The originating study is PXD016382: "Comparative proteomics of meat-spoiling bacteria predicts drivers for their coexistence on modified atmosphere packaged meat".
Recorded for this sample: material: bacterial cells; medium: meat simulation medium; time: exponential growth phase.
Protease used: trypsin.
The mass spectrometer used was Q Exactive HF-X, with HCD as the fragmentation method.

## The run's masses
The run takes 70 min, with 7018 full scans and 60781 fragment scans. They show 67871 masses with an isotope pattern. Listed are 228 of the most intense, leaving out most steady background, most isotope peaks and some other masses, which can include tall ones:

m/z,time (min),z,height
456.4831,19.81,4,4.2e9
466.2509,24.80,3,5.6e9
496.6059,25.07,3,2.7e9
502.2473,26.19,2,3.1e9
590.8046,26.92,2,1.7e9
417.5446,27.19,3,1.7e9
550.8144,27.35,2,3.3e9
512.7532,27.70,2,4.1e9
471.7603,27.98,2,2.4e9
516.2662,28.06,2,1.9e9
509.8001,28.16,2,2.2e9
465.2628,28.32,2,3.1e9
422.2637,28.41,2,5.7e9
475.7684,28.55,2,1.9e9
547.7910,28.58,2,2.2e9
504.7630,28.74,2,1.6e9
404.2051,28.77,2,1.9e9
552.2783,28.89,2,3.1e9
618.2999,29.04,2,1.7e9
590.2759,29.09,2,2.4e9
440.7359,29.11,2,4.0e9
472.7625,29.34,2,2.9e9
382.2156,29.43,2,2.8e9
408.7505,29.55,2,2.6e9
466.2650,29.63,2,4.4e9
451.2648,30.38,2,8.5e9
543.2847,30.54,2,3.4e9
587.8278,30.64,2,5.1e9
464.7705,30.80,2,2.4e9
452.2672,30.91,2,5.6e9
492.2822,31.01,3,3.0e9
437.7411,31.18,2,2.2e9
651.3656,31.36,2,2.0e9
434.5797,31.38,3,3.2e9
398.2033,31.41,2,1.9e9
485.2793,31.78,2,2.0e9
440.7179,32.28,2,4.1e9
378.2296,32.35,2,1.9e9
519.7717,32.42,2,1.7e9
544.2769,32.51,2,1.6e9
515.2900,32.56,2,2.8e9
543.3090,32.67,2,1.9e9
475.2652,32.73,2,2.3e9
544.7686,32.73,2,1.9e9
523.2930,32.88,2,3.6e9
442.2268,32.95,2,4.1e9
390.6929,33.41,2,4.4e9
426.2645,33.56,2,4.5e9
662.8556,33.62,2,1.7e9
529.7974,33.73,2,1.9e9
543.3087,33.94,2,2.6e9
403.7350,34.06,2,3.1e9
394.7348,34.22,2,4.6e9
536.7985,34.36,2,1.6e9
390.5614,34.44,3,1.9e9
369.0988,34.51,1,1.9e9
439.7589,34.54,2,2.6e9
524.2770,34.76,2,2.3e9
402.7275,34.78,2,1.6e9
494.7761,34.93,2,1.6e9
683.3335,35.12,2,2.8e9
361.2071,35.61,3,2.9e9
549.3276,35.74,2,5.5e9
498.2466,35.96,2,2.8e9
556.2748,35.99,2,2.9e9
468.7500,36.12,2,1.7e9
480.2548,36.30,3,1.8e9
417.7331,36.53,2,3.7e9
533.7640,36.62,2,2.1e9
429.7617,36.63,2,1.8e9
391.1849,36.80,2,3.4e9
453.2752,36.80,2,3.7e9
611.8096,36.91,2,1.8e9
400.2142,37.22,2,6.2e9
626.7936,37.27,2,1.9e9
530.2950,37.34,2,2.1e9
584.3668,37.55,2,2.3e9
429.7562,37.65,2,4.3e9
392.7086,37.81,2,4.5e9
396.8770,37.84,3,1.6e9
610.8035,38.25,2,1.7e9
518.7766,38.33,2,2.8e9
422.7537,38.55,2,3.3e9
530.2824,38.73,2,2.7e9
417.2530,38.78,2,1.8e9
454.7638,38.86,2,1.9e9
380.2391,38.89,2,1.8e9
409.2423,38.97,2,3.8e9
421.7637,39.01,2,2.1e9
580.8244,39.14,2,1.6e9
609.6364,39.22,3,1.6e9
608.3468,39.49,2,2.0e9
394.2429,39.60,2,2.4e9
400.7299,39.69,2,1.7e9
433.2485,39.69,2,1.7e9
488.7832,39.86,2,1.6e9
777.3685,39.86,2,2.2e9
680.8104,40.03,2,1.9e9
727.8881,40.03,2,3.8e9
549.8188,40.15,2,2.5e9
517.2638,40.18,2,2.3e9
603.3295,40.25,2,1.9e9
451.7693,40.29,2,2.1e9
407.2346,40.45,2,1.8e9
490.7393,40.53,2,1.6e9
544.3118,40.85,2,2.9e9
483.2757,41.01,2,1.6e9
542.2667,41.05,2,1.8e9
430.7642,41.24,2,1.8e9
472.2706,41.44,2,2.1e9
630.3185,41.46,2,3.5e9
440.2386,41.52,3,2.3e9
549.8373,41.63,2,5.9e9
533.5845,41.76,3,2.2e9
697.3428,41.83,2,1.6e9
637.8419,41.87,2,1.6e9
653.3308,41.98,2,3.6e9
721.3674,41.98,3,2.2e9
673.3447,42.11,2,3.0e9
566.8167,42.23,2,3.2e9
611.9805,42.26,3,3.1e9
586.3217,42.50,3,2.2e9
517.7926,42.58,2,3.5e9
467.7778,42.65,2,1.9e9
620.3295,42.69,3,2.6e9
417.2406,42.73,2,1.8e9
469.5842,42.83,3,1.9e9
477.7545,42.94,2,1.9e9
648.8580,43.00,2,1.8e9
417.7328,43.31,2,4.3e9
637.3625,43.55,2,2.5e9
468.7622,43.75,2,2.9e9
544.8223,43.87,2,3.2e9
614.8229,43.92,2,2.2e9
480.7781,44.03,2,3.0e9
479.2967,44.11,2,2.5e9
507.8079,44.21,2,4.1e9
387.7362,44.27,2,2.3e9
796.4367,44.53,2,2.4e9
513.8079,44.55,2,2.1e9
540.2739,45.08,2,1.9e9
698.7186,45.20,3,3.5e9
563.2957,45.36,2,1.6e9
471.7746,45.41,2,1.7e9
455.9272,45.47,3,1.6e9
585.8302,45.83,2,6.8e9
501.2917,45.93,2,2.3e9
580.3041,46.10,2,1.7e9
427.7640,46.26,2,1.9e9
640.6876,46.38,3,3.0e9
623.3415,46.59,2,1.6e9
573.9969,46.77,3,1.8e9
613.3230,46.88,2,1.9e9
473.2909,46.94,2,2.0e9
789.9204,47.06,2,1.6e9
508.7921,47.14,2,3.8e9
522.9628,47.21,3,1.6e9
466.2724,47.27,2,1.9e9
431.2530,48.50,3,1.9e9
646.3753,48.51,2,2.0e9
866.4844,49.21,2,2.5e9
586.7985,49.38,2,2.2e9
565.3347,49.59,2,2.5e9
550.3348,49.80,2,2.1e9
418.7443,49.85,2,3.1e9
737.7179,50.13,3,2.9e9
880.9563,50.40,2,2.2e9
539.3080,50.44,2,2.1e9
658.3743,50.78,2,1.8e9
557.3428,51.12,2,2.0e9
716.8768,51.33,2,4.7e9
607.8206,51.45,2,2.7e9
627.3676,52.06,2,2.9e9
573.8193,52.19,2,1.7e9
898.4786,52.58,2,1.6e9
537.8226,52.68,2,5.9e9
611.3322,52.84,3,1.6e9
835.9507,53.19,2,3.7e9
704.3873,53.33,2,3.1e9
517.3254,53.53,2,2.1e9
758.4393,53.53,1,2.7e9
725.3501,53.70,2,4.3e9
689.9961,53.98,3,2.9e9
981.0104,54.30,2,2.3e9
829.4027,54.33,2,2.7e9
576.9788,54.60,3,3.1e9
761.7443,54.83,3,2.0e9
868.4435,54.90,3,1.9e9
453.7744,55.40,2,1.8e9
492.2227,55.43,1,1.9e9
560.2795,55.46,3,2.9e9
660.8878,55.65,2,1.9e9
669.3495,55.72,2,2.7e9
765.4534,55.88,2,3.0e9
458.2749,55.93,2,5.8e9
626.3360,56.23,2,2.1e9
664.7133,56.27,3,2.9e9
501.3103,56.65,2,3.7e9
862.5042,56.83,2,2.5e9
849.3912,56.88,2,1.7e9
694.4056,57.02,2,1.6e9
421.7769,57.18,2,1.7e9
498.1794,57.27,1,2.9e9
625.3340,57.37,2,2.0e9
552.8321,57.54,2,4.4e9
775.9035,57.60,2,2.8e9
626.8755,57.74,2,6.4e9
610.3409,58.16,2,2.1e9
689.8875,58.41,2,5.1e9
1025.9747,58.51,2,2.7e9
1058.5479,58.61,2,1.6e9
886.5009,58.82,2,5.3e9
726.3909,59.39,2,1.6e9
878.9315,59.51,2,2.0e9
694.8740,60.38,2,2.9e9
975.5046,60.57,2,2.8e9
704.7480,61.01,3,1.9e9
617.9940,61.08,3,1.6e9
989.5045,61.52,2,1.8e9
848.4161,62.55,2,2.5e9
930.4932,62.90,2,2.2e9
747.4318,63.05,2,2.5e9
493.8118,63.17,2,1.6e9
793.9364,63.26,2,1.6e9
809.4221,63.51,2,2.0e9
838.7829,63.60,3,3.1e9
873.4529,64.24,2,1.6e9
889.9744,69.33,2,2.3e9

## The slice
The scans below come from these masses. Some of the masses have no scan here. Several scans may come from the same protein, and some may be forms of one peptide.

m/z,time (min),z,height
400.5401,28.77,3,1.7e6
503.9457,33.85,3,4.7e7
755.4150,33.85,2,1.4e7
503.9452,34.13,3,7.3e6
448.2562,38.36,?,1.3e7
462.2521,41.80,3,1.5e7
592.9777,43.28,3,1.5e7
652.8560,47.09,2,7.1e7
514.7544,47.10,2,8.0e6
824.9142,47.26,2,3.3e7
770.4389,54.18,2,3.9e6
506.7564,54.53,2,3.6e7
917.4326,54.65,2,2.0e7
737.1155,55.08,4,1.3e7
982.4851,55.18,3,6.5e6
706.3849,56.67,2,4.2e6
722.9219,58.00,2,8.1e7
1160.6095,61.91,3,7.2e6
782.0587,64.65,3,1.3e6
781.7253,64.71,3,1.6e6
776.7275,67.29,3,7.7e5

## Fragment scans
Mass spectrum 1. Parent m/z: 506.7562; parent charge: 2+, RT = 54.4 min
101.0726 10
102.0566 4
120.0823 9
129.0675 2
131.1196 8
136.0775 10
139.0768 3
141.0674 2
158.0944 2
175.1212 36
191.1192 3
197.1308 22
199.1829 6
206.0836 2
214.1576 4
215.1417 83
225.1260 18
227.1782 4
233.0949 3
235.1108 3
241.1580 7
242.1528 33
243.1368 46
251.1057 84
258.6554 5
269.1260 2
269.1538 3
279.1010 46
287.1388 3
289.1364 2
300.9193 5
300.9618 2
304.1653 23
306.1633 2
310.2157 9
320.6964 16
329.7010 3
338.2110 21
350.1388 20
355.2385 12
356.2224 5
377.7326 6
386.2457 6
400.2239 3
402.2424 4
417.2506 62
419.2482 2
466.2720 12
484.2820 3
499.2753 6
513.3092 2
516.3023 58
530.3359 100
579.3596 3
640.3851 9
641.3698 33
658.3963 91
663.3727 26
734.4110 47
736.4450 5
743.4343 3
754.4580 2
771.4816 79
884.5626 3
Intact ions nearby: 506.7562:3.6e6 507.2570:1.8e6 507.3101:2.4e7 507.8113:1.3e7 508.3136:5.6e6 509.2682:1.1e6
Match: DYAFPLMR, probability 0.99
Protein: 3-deoxy-8-phosphooctulonate synthase (kdsA, A0AB35FZK8)
Matched peaks: 175.12 [y1] | 306.16 [y2] | 419.25 [y3] | 516.30 [y4] | 258.66 [y4 2+] | 663.37 [y5] | 734.41 [y6] | 279.10 [b2] | 350.14 [b3] | 158.09 [y1-NH3] | 289.14 [y2-NH3] | 499.28 [y4-NH3] | 251.11 [a2] | 120.08 [imm F] | 136.08 [imm Y]
Likely co-fragmented peptide: ELLQILER (2+, m/z 507.31): 243.14 [b2] | 304.17 [y2] | 356.22 [b3] | 417.25 [y3] | 484.28 [b4] | 530.34 [y4] | 658.40 [y5] | 771.48 [y6] | 884.56 [y7]

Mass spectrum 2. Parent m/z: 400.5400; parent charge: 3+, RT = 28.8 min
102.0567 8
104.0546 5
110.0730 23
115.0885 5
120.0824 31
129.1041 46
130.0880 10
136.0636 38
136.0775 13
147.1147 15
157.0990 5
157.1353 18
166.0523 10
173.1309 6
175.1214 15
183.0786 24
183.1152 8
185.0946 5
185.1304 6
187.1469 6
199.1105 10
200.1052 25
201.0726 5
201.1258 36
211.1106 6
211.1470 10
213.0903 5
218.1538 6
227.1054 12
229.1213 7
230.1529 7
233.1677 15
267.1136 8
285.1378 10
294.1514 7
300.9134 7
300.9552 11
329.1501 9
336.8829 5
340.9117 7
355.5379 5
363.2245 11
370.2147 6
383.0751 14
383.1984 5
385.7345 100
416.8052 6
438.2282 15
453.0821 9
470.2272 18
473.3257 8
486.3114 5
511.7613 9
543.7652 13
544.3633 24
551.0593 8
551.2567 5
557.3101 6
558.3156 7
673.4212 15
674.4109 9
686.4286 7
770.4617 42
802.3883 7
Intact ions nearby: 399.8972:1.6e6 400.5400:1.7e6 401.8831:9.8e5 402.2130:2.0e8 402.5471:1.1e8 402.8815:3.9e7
Match: LFHEHLEM(ox)K, probability 0.99
Protein: 3-deoxy-8-phosphooctulonate synthase (kdsA, A0AB35FZK8)
Matched peaks: 147.11 [y1] | 294.15 [y2] | 802.39 [y6] | 470.23 [y7 2+] | 543.77 [y8 2+] | 129.10 [y1-H2O] | 130.09 [y1-NH3] | 230.15 [y2-CH4SO] | 438.23 [y7-CH4SO 2+] | 511.76 [y8-CH4SO 2+] | 233.17 [a2] | 102.06 [imm E] | 104.05 [imm M] | 110.07 [imm H] | 120.08 [imm F]

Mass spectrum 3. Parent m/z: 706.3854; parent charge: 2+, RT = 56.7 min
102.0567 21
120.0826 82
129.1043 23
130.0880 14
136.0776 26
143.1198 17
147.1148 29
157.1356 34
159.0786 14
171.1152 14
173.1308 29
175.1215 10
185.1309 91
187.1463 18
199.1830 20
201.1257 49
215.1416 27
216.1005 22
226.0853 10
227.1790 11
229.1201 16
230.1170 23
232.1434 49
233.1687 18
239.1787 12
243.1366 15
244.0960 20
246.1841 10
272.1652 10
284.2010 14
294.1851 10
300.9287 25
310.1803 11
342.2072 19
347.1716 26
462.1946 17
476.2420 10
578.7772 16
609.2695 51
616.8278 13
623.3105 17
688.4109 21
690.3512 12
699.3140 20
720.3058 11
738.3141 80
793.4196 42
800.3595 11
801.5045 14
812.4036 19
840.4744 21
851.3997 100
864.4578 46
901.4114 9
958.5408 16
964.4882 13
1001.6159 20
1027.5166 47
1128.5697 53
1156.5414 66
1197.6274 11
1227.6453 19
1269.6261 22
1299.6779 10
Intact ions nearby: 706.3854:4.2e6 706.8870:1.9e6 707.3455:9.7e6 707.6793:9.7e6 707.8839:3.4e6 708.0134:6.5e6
Match: LTDELGINYVFK, probability 0.90
Protein: 3-deoxy-8-phosphooctulonate synthase (kdsA, A0AB35FZK8)
Matched peaks: 147.11 [y1] | 294.19 [y2] | 840.47 [y7] | 1197.63 [y10] | 215.14 [b2] | 129.10 [y1-H2O] | 130.09 [y1-NH3] | 187.15 [a2] | 102.06 [imm E] | 120.08 [imm F] | 136.08 [imm Y]
Likely co-fragmented peptide: LFDEHGITNEIIEFDDGR (3+, m/z 707.34): 175.12 [y1] | 232.14 [y2] | 347.17 [y3] | 609.27 [y5] | 699.31 [b6] | 738.31 [y6] | 812.40 [b7] | 851.40 [y7] | 964.49 [y8] | 1156.54 [b10] | 1269.63 [b11]

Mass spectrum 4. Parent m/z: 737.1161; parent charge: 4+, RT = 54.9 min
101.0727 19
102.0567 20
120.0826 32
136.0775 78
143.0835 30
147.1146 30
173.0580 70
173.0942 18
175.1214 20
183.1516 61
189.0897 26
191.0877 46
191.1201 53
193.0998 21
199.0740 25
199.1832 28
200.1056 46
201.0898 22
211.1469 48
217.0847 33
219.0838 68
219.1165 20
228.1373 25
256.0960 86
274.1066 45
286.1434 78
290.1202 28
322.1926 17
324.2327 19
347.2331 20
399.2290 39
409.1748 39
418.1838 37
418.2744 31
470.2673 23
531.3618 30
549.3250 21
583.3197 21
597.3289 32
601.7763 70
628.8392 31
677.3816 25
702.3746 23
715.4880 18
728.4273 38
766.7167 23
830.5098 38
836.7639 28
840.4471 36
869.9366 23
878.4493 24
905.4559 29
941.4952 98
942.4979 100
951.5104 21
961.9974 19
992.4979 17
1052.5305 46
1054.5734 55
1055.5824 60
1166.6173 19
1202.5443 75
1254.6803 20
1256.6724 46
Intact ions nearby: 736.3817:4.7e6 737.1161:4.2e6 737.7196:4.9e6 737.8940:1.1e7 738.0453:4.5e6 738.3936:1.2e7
Match: DTGYPIIFDATHAVQIPSGYGNHSGGNR with an M+1 precursor, probability 0.90
Protein: 3-deoxy-8-phosphooctulonate synthase (kdsA, A0AB35FZK8)
Matched peaks: 175.12 [y1] | 1202.54 [y12] | 601.78 [y12 2+] | 766.72 [y22 3+] | 836.76 [y24 3+] | 217.08 [b2] | 274.11 [b3] | 992.50 [b19 2+] | 199.07 [b2-H2O] | 256.10 [b3-H2O] | 189.09 [a2] | 324.23 [int. PII] | 101.07 [imm Q] | 120.08 [imm F] | 136.08 [imm Y]

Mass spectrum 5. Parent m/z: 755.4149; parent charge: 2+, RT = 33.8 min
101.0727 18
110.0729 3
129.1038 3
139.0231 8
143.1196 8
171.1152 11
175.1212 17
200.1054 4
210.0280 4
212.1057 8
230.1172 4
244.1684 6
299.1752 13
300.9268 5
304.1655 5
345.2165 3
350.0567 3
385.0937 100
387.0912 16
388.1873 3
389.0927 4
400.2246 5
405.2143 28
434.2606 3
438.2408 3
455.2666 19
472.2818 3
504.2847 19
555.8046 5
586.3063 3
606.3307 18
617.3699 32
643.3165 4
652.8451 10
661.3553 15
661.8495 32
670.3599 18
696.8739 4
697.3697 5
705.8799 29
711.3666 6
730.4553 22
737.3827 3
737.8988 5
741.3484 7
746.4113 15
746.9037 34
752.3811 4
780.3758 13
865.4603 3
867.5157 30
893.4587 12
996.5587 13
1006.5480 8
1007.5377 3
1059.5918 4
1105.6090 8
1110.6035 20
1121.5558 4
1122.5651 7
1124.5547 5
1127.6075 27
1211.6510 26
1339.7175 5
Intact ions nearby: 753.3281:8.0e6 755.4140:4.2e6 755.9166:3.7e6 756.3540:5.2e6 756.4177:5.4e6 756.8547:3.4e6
Match: VAQTNEHILVTER, probability 0.99
Protein: 3-deoxy-8-phosphooctulonate synthase (kdsA, A0AB35FZK8)
Matched peaks: 175.12 [y1] | 304.17 [y2] | 405.21 [y3] | 504.28 [y4] | 617.37 [y5] | 730.46 [y6] | 867.52 [y7] | 434.26 [y7 2+] | 996.56 [y8] | 1110.60 [y9] | 555.80 [y9 2+] | 1211.65 [y10] | 606.33 [y10 2+] | 1339.72 [y11] | 670.36 [y11 2+] | 705.88 [y12 2+] | 171.12 [b2] | 299.18 [b3] | 400.22 [b4] | 643.32 [b6] | 780.38 [b7] | 893.46 [b8] | 1006.55 [b9] | 1105.61 [b10] | 388.19 [y3-NH3] | 661.36 [y11-H2O 2+] | 661.85 [y11-NH3 2+] | 696.87 [y12-H2O 2+] | 697.37 [y12-NH3 2+] | 143.12 [a2] | 752.38 [a7] | 865.46 [a8] | 746.41 [precursor-H2O 2+] | 746.90 [precursor-NH3 2+] | 200.11 [int. AQ] | 212.11 [int. QT-H2O] | 230.12 [int. QT] | 101.07 [imm Q] | 110.07 [imm H]

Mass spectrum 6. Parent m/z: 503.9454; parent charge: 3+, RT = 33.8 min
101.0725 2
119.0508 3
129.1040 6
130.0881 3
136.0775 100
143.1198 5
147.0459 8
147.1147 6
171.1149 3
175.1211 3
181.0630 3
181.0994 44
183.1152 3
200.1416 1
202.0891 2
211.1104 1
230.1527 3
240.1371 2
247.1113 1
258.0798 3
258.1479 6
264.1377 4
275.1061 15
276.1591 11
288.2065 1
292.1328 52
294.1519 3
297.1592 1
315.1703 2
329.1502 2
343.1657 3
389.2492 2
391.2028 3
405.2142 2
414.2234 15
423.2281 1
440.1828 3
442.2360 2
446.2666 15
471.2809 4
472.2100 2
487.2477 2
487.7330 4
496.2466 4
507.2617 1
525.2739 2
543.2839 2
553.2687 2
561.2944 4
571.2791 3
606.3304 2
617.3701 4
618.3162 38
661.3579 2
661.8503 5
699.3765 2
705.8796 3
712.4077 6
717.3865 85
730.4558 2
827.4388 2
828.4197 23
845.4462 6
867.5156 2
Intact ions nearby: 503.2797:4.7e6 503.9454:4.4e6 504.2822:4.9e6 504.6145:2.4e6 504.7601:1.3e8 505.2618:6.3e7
The same neutral mass as scan 5, in a different charge state and at about the same time. Recurring here: that scan's b2, y1, y3, y5, y6, y7, y10 2+ and y12 2+.
Match: VAQTNEHILVTER, probability 0.90
Protein: 3-deoxy-8-phosphooctulonate synthase (kdsA, A0AB35FZK8)
Matched peaks: 175.12 [y1] | 405.21 [y3] | 617.37 [y5] | 730.46 [y6] | 867.52 [y7] | 606.33 [y10 2+] | 705.88 [y12 2+] | 171.11 [b2] | 661.36 [y11-H2O 2+] | 661.85 [y11-NH3 2+] | 143.12 [a2] | 101.07 [imm Q]
Likely co-fragmented peptide: YQVGDGIEK (2+, m/z 504.76): 147.11 [y1] | 276.16 [y2] | 292.13 [b2] | 391.20 [b3] | 446.27 [y4] | 561.29 [y5] | 618.32 [y6] | 717.39 [y7] | 845.45 [y8]

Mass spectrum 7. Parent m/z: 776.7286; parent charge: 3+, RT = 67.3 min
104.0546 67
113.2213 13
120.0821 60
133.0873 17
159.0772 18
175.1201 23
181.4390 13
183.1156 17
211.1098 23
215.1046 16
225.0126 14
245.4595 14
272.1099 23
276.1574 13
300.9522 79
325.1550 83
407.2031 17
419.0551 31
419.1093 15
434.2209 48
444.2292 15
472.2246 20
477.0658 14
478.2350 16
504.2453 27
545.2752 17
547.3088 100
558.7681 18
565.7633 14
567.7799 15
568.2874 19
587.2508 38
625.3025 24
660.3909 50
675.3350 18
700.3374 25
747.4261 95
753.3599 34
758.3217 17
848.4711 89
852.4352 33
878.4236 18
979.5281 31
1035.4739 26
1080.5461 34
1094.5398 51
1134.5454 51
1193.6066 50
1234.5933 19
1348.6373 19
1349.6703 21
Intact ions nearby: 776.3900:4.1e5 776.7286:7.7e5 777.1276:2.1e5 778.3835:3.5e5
Match: GTMFGYHQLVVDMTSLIQMR with an M+1 precursor, probability 0.99
Protein: 3-deoxy-8-phosphooctulonate synthase (kdsA, A0AB35FZK8)
Matched peaks: 175.12 [y1] | 434.22 [y3] | 547.31 [y4] | 660.39 [y5] | 747.43 [y6] | 848.47 [y7] | 1094.54 [y9] | 1193.61 [y10] | 159.08 [b2] | 1035.47 [b9] | 1134.55 [b10] | 567.78 [b10 2+] | 1348.64 [b12] | 272.11 [b3-H2O] | 558.77 [b10-H2O 2+] | 215.10 [int. VD] | 104.05 [imm M] | 120.08 [imm F]

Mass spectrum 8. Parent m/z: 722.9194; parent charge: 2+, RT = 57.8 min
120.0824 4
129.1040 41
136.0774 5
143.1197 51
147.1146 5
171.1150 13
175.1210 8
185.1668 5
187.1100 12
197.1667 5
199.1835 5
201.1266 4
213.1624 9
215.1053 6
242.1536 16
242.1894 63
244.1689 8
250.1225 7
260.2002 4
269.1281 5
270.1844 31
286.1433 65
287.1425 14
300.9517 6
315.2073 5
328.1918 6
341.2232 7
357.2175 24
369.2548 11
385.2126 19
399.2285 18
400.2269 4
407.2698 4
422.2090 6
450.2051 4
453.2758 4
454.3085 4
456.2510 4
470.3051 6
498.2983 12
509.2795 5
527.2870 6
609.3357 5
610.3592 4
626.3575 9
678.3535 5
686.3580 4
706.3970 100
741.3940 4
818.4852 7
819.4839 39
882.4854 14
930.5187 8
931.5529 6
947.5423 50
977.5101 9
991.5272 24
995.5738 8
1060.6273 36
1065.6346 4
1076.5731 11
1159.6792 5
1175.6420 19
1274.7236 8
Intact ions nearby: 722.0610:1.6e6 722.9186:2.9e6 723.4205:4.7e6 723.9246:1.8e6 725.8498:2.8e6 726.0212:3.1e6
Match: VADVLQIPAYLSR, probability 0.99
Protein: 3-deoxy-8-phosphooctulonate synthase (kdsA, A0AB35FZK8)
Matched peaks: 175.12 [y1] | 706.40 [y6] | 819.48 [y7] | 947.54 [y8] | 1060.63 [y9] | 1274.72 [y11] | 171.12 [b2] | 286.14 [b3] | 385.21 [b4] | 498.30 [b5] | 626.36 [b6] | 930.52 [y8-NH3] | 818.49 [b8-H2O] | 143.12 [a2] | 357.22 [a4] | 470.31 [a5] | 185.17 [int. VL-CO] | 187.11 [int. DV-CO] | 201.13 [int. LS] | 213.16 [int. VL] | 215.11 [int. DV] | 242.15 [int. LQ] | 328.19 [int. DVL] | 341.22 [int. VLQ] | 399.23 [int. ADVL] | 454.31 [int. VLQI] | 456.25 [int. DVLQ] | 136.08 [imm Y]
Likely co-fragmented peptide: ATNYLSAGM(ox)IFLK (2+, m/z 722.89): 147.11 [y1] | 260.20 [y2] | 407.27 [y3] | 450.21 [b4] | 882.49 [y8] | 995.57 [y9]

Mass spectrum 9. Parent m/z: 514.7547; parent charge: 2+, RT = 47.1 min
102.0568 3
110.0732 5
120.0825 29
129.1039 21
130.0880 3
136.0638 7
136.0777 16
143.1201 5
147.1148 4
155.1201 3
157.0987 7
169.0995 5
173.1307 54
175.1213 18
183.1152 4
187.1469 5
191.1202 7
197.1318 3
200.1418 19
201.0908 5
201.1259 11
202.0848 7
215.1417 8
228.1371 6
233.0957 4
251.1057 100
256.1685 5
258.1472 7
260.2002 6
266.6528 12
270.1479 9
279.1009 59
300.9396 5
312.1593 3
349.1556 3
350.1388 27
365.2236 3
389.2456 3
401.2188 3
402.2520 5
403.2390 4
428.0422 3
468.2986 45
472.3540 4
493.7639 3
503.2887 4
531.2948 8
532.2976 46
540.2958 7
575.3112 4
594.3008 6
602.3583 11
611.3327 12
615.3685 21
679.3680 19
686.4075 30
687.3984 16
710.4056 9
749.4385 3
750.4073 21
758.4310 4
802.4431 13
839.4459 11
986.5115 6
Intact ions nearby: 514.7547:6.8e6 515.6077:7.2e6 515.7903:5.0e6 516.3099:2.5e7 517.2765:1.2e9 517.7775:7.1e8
Against scan 1, the neutral mass is about 16.00 Da heavier. The peaks in common include that scan's b2, b3 and y1. Moved by the same mass, divided by the ion's charge: that scan's y4 to 532.30, y4 2+ to 266.65, y5 to 679.37, y6 to 750.41.
Match: DYAFPLM(ox)R, probability 0.95
Protein: 3-deoxy-8-phosphooctulonate synthase (kdsA, A0AB35FZK8)
Matched peaks: 175.12 [y1] | 532.30 [y4] | 266.65 [y4 2+] | 679.37 [y5] | 750.41 [y6] | 279.10 [b2] | 350.14 [b3] | 468.30 [y4-CH4SO] | 615.37 [y5-CH4SO] | 686.41 [y6-CH4SO] | 251.11 [a2] | 120.08 [imm F] | 136.08 [imm Y]
Likely co-fragmented peptide: SIGVSNFEVAHLDR (3+, m/z 515.27): 201.13 [b2] | 258.15 [b3] | 540.30 [y4] | 611.33 [y5] | 710.41 [y6] | 839.45 [y7] | 986.51 [y8]

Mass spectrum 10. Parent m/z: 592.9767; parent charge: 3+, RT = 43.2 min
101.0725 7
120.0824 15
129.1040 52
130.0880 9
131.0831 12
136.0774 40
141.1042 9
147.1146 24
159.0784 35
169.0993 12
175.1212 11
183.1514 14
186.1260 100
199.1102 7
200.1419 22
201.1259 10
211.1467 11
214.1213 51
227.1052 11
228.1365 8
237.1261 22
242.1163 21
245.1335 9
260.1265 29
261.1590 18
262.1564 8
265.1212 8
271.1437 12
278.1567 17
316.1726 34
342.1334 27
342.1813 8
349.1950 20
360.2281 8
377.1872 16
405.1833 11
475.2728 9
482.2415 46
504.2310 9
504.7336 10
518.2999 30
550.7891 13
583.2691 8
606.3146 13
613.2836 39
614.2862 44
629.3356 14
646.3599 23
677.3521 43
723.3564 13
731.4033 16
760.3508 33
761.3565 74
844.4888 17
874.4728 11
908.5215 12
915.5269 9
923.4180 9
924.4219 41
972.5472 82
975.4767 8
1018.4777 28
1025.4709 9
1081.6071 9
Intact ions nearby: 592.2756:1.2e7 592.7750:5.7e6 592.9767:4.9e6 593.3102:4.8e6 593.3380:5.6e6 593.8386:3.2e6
Match: KAQFMAPEDIQSAVNK, probability 0.99
Protein: 3-deoxy-8-phosphooctulonate synthase (kdsA, A0AB35FZK8)
Matched peaks: 147.11 [y1] | 261.16 [y2] | 131.08 [y2 2+] | 360.23 [y3] | 518.30 [y5] | 646.36 [y6] | 874.47 [y8] | 550.79 [y10 2+] | 200.14 [b2] | 475.27 [b4] | 606.31 [b5] | 677.35 [b6] | 1018.48 [b9] | 129.10 [y1-H2O] | 130.09 [y1-NH3] | 629.34 [y6-NH3] | 342.13 [int. PED] | 101.07 [imm Q] | 120.08 [imm F]
Likely co-fragmented peptide: TGTYFMGYSR (2+, m/z 591.77): 159.08 [b2] | 175.12 [y1] | 260.13 [b3] | 262.16 [y2] | 482.24 [y4] | 613.28 [y5] | 760.35 [y6] | 923.42 [y7]

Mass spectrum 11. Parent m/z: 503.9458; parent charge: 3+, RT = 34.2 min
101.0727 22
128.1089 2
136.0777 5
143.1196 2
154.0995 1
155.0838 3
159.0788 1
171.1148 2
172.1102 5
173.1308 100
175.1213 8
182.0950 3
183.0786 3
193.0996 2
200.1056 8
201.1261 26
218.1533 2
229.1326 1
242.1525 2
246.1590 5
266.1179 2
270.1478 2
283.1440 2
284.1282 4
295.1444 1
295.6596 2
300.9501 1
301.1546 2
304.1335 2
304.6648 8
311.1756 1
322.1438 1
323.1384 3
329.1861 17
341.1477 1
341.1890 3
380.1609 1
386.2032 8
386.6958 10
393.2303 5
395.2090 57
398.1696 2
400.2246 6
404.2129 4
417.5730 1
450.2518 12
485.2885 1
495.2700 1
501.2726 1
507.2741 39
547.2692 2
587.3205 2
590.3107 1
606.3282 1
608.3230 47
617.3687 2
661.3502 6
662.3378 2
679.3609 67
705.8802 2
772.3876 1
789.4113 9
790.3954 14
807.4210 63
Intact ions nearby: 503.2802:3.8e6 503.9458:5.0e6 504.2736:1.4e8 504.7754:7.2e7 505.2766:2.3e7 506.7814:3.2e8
Same neutral mass as scan 5, in a different charge state and at about the same time. Recurring here: scan 5's b2, b4, y1, y5, y10 2+ and y12 2+.
Match: VAQTNEHILVTER, probability 0.90
Protein: 3-deoxy-8-phosphooctulonate synthase (kdsA, A0AB35FZK8)
Matched peaks: 175.12 [y1] | 617.37 [y5] | 606.33 [y10 2+] | 705.88 [y12 2+] | 171.11 [b2] | 400.22 [b4] | 661.35 [y11-H2O 2+] | 143.12 [a2] | 101.07 [imm Q]
Likely co-fragmented peptide: SIQATGGFAR (2+, m/z 504.27): 201.13 [b2] | 246.16 [y2] | 329.19 [b3] | 393.23 [y3] | 450.25 [y4] | 501.27 [b5] | 507.27 [y5] | 608.32 [y6] | 679.36 [y7] | 807.42 [y8]

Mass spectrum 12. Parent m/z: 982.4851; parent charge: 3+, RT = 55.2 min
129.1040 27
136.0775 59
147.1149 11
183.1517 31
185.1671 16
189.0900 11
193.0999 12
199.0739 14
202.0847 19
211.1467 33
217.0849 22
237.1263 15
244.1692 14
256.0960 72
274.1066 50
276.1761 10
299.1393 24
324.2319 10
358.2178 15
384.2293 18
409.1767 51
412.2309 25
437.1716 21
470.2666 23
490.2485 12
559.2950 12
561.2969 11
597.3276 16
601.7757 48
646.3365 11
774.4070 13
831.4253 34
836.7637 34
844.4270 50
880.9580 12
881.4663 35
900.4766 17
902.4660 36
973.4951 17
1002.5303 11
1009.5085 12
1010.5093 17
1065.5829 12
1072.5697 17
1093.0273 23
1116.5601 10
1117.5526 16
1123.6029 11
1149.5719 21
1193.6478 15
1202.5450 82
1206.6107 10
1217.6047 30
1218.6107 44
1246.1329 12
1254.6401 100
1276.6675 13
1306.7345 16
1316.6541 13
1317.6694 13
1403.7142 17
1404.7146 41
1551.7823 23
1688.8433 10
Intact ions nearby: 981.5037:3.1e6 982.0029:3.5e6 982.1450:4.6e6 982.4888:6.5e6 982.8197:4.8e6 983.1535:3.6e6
Match: DTGYPIIFDATHAVQIPSGYGNHSGGNR with an M+1 precursor, probability 0.60; else other, probability 0.40
Protein: 3-deoxy-8-phosphooctulonate synthase (kdsA, A0AB35FZK8), if the peptide is right
Matched peaks: 490.25 [y5] | 1202.55 [y12] | 601.78 [y12 2+] | 1093.03 [y21 2+] | 1149.57 [y22 2+] | 1254.64 [y24 2+] | 217.08 [b2] | 274.11 [b3] | 437.17 [b4] | 1246.13 [y24-NH3 2+] | 199.07 [b2-H2O] | 256.10 [b3-H2O] | 189.09 [a2] | 409.18 [a4] | 202.08 [int. SGG] | 324.23 [int. PII] | 136.08 [imm Y]

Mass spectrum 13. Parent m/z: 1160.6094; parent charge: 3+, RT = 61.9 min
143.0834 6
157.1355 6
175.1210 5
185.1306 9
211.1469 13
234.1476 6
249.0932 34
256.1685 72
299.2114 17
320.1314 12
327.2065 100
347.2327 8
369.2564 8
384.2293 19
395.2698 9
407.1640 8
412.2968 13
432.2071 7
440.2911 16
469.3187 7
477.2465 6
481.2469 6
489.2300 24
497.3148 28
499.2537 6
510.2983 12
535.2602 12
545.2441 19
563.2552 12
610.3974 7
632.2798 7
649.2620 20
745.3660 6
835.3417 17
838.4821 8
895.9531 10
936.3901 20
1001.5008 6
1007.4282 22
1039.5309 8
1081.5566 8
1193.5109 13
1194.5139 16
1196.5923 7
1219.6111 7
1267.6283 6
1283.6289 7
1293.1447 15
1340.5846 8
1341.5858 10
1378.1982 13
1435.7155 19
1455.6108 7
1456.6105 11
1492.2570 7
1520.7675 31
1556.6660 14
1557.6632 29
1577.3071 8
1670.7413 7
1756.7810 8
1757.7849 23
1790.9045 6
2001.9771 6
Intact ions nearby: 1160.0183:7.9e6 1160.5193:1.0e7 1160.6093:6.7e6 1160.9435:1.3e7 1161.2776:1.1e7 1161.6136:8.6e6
Match: AALAIGIDGIFAEVHPNPPEAISDQDSQLYLSK, probability 0.99
Protein: 3-deoxy-8-phosphooctulonate synthase (kdsA, A0AB35FZK8)
Matched peaks: 234.15 [y2] | 347.23 [y3] | 510.30 [y4] | 838.48 [y7] | 1081.56 [y9] | 1196.59 [y10] | 1283.63 [y11] | 1790.90 [y16] | 895.95 [y16 2+] | 1001.50 [y18 2+] | 1219.61 [y22 2+] | 1293.14 [y23 2+] | 1378.20 [y25 2+] | 1435.72 [y26 2+] | 1492.26 [y27 2+] | 1520.77 [y28 2+] | 1577.31 [y29 2+] | 143.08 [b2] | 256.17 [b3] | 327.21 [b4] | 440.29 [b5] | 497.31 [b6] | 610.40 [b7] | 299.21 [a4] | 412.30 [a5] | 469.32 [a6] | 157.14 [int. AL-CO] | 185.13 [int. AL] | 369.26 [int. ALAI] | 535.26 [int. PNPPE]

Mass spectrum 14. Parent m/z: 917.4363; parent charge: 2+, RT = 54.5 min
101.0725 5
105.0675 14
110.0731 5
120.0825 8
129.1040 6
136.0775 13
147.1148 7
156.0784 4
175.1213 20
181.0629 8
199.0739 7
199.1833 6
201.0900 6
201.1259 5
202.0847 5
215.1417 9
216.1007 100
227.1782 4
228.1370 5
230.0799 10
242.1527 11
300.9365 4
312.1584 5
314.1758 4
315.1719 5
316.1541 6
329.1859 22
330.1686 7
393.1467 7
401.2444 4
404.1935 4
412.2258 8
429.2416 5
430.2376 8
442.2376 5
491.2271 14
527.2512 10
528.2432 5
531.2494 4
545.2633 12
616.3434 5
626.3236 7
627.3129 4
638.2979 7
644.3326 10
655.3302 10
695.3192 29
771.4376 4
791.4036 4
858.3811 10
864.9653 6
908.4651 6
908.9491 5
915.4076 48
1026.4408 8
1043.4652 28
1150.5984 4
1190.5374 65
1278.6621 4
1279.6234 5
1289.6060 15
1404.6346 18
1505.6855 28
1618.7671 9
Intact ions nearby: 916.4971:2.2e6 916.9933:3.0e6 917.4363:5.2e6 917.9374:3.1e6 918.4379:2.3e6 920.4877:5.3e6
Match: SQITDVFQGYGFSNDR, probability 0.99
Protein: 3-deoxy-8-phosphooctulonate synthase (kdsA, A0AB35FZK8)
Matched peaks: 175.12 [y1] | 404.19 [y3] | 491.23 [y4] | 638.30 [y5] | 695.32 [y6] | 858.38 [y7] | 915.41 [y8] | 1043.47 [y9] | 1190.54 [y10] | 1289.61 [y11] | 1404.63 [y12] | 1505.69 [y13] | 1618.77 [y14] | 216.10 [b2] | 329.19 [b3] | 430.24 [b4] | 545.26 [b5] | 644.33 [b6] | 791.40 [b7] | 1026.44 [y9-NH3] | 199.07 [b2-NH3] | 312.16 [b3-NH3] | 412.23 [b4-H2O] | 527.25 [b5-H2O] | 626.32 [b6-H2O] | 202.08 [int. SN] | 215.14 [int. IT] | 230.08 [int. ND] | 242.15 [int. QI] | 316.15 [int. TDV] | 330.17 [int. ITD] | 429.24 [int. ITDV] | 101.07 [imm Q] | 120.08 [imm F] | 136.08 [imm Y]

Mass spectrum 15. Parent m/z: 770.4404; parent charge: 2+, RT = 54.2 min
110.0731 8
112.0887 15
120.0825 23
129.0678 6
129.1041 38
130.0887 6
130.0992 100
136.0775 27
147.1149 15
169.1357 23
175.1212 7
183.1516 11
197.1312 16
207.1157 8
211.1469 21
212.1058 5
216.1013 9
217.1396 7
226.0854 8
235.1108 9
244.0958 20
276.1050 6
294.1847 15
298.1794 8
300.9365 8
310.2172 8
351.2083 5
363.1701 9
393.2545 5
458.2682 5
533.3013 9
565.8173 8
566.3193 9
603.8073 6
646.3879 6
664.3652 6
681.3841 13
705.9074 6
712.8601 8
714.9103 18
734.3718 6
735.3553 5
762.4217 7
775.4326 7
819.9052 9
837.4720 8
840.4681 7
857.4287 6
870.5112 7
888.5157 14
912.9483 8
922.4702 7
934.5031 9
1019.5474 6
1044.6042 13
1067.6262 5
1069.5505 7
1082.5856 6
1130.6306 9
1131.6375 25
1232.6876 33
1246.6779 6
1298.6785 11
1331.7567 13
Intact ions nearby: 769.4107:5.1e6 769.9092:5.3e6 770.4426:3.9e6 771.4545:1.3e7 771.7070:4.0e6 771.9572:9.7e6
Compared with scan 3, the neutral mass is about 128.11 Da heavier. Shared peaks include scan 3's y1, y2 and y7.
Match: KLTDELGINYVFK, probability 0.90
Protein: 3-deoxy-8-phosphooctulonate synthase (kdsA, A0AB35FZK8)
Matched peaks: 147.11 [y1] | 294.18 [y2] | 393.25 [y3] | 840.47 [y7] | 1082.59 [y9] | 1298.68 [y11] | 458.27 [b4] | 870.51 [b8] | 1246.68 [b11] | 129.10 [y1-H2O] | 130.09 [y1-NH3] | 533.30 [y9-NH3 2+] | 120.08 [imm F] | 136.08 [imm Y]

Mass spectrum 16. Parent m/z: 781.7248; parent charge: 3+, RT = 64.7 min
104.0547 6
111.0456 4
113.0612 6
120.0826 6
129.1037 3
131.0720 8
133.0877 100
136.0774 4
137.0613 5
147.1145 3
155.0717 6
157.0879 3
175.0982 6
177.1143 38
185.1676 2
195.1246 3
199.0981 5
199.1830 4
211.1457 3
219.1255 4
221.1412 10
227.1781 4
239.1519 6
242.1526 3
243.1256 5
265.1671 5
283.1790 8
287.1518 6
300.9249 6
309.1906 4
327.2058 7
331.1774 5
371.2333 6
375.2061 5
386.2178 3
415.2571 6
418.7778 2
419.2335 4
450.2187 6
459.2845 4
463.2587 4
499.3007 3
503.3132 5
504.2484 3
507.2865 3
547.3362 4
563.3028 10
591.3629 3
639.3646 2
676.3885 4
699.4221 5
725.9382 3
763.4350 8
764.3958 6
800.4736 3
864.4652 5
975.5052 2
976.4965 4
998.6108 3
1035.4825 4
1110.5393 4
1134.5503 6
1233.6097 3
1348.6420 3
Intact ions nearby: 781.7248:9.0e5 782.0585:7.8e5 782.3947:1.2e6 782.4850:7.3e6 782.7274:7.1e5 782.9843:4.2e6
Match: GTMFGYHQLVVDMTSLIQM(ox)R, probability 0.90
Protein: 3-deoxy-8-phosphooctulonate synthase (kdsA, A0AB35FZK8)
Matched peaks: 450.22 [y3] | 563.30 [y4] | 676.39 [y5] | 864.47 [y7] | 1110.54 [y9] | 1035.48 [b9] | 1134.55 [b10] | 1233.61 [b11] | 1348.64 [b12] | 386.22 [y3-CH4SO] | 499.30 [y4-CH4SO] | 699.42 [y6-CH4SO] | 800.47 [y7-CH4SO] | 104.05 [imm M] | 120.08 [imm F] | 136.08 [imm Y]

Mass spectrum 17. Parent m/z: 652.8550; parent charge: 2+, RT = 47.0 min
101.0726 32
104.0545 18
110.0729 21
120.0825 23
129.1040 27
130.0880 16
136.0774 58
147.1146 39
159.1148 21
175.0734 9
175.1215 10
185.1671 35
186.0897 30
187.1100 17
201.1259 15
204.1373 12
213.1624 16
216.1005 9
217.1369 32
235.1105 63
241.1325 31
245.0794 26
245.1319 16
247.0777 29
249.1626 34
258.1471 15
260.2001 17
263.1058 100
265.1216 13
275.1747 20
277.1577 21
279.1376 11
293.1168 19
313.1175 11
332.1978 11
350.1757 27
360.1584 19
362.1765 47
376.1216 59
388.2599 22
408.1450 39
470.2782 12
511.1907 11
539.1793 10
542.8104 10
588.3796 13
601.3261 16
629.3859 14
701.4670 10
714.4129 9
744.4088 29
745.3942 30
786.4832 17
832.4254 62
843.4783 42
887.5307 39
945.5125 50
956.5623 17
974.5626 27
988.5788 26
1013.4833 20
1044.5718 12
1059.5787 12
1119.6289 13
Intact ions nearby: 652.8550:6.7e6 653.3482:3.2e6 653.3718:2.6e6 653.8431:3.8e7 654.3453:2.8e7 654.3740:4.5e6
Match: GAGMTTGLEVLQK, probability 0.99
Protein: 3-deoxy-8-phosphooctulonate synthase (kdsA, A0AB35FZK8)
Matched peaks: 147.11 [y1] | 275.17 [y2] | 388.26 [y3] | 786.48 [y7] | 887.53 [y8] | 988.58 [y9] | 1119.63 [y10] | 186.09 [b3] | 129.10 [y1-H2O] | 130.09 [y1-NH3] | 258.15 [y2-NH3] | 101.07 [a2] | 104.05 [imm M]
Likely co-fragmented peptide: SVYIVDAQGVVR (2+, m/z 653.37): 175.12 [y1] | 187.11 [b2] | 350.18 [b3] | 744.41 [y7] | 843.48 [y8] | 956.56 [y9]

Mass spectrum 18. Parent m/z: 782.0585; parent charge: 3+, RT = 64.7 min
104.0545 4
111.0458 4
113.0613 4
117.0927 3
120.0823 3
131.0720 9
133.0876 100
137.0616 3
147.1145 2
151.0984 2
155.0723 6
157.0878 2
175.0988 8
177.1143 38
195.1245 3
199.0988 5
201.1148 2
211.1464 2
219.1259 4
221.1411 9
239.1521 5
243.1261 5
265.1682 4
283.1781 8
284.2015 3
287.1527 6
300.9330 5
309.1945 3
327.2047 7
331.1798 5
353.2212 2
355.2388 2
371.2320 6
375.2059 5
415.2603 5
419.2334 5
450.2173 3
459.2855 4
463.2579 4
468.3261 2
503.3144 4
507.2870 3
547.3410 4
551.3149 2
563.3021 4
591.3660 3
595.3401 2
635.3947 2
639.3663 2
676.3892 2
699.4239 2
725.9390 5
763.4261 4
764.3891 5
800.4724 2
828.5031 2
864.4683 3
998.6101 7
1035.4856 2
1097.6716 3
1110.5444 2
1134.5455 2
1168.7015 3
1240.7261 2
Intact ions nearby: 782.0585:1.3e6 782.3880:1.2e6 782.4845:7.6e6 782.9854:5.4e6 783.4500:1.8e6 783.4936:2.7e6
Match: GTMFGYHQLVVDMTSLIQM(ox)R with an M+1 precursor, probability 0.90
Protein: 3-deoxy-8-phosphooctulonate synthase (kdsA, A0AB35FZK8)
Matched peaks: 450.22 [y3] | 563.30 [y4] | 676.39 [y5] | 763.43 [y6] | 864.47 [y7] | 1110.54 [y9] | 1035.49 [b9] | 1134.55 [b10] | 699.42 [y6-CH4SO] | 800.47 [y7-CH4SO] | 104.05 [imm M] | 120.08 [imm F]

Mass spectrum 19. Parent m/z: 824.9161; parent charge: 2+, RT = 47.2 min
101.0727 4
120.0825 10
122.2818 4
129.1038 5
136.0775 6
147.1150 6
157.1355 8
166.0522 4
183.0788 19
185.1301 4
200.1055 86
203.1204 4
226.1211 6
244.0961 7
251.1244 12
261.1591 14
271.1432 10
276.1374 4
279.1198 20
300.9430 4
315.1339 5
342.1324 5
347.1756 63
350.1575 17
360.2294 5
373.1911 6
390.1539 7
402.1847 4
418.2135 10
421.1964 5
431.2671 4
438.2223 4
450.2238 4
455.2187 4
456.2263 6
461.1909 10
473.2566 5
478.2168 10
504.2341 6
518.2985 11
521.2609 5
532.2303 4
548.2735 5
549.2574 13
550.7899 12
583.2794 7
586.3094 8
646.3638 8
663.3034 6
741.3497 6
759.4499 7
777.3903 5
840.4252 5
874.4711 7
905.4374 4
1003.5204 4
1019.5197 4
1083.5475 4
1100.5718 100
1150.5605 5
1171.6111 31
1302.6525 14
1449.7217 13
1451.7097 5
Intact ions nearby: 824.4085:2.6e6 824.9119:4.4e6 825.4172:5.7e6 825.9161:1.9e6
Against scan 10, this peptide measures about 128.09 Da lighter. Shared peaks include that scan's y1, y2, y3, y5, y6, y8 and y10 2+. Shifted by that mass: scan 10's b4 to 347.18 (b3 here), b5 to 478.22 (b4 here), b6 to 549.26 (b5 here).
Match: AQFMAPEDIQSAVNK, probability 0.99
Protein: 3-deoxy-8-phosphooctulonate synthase (kdsA, A0AB35FZK8)
Matched peaks: 147.12 [y1] | 261.16 [y2] | 360.23 [y3] | 431.27 [y4] | 518.30 [y5] | 646.36 [y6] | 759.45 [y7] | 874.47 [y8] | 1003.52 [y9] | 1100.57 [y10] | 550.79 [y10 2+] | 1171.61 [y11] | 586.31 [y11 2+] | 1302.65 [y12] | 1449.72 [y13] | 200.11 [b2] | 347.18 [b3] | 478.22 [b4] | 549.26 [b5] | 129.10 [y1-H2O] | 1083.55 [y10-NH3] | 183.08 [b2-NH3] | 461.19 [b4-NH3] | 532.23 [b5-NH3] | 450.22 [a4] | 521.26 [a5] | 251.12 [int. FM-CO] | 276.14 [int. QF] | 279.12 [int. FM] | 342.13 [int. PED] | 350.16 [int. FMA] | 455.22 [int. PEDI] | 583.28 [int. PEDIQ] | 101.07 [imm Q] | 120.08 [imm F]

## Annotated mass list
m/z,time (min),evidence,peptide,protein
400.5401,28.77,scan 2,LFHEHLEM(ox)K,kdsA
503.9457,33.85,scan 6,VAQTNEHILVTER,kdsA
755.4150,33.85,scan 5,VAQTNEHILVTER,kdsA
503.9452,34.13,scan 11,VAQTNEHILVTER,kdsA
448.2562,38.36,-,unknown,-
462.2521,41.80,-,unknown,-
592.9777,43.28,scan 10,KAQFMAPEDIQSAVNK,kdsA
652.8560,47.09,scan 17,GAGMTTGLEVLQK,kdsA
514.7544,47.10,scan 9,DYAFPLM(ox)R,kdsA
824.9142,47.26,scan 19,AQFMAPEDIQSAVNK,kdsA
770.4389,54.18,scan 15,KLTDELGINYVFK,kdsA
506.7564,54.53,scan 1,DYAFPLMR,kdsA
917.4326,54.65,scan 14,SQITDVFQGYGFSNDR,kdsA
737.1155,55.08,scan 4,DTGYPIIFDATHAVQIPSGYGNHSGGNR with an M+1 precursor,kdsA
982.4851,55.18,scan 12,DTGYPIIFDATHAVQIPSGYGNHSGGNR with an M+1 precursor (uncertain),"kdsA, if the peptide is right"
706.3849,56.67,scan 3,LTDELGINYVFK,kdsA
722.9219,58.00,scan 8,VADVLQIPAYLSR,kdsA
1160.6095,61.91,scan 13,AALAIGIDGIFAEVHPNPPEAISDQDSQLYLSK,kdsA
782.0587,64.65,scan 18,GTMFGYHQLVVDMTSLIQM(ox)R with an M+1 precursor,kdsA
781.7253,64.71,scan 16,GTMFGYHQLVVDMTSLIQM(ox)R,kdsA
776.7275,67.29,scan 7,GTMFGYHQLVVDMTSLIQMR with an M+1 precursor,kdsA

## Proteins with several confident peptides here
- Scans 1, 2, 3, 4, 5, 6, 7, 8, 9, 10, 11, 13, 14, 15, 16, 17, 18 and 19: 13 peptides of 3-deoxy-8-phosphooctulonate synthase (kdsA, A0AB35FZK8). These scans cover residues 2-17, 42-54, 70-82, 107-119, 138-255 and 266-274 of its 283 residues. Scan 12 may belong here too.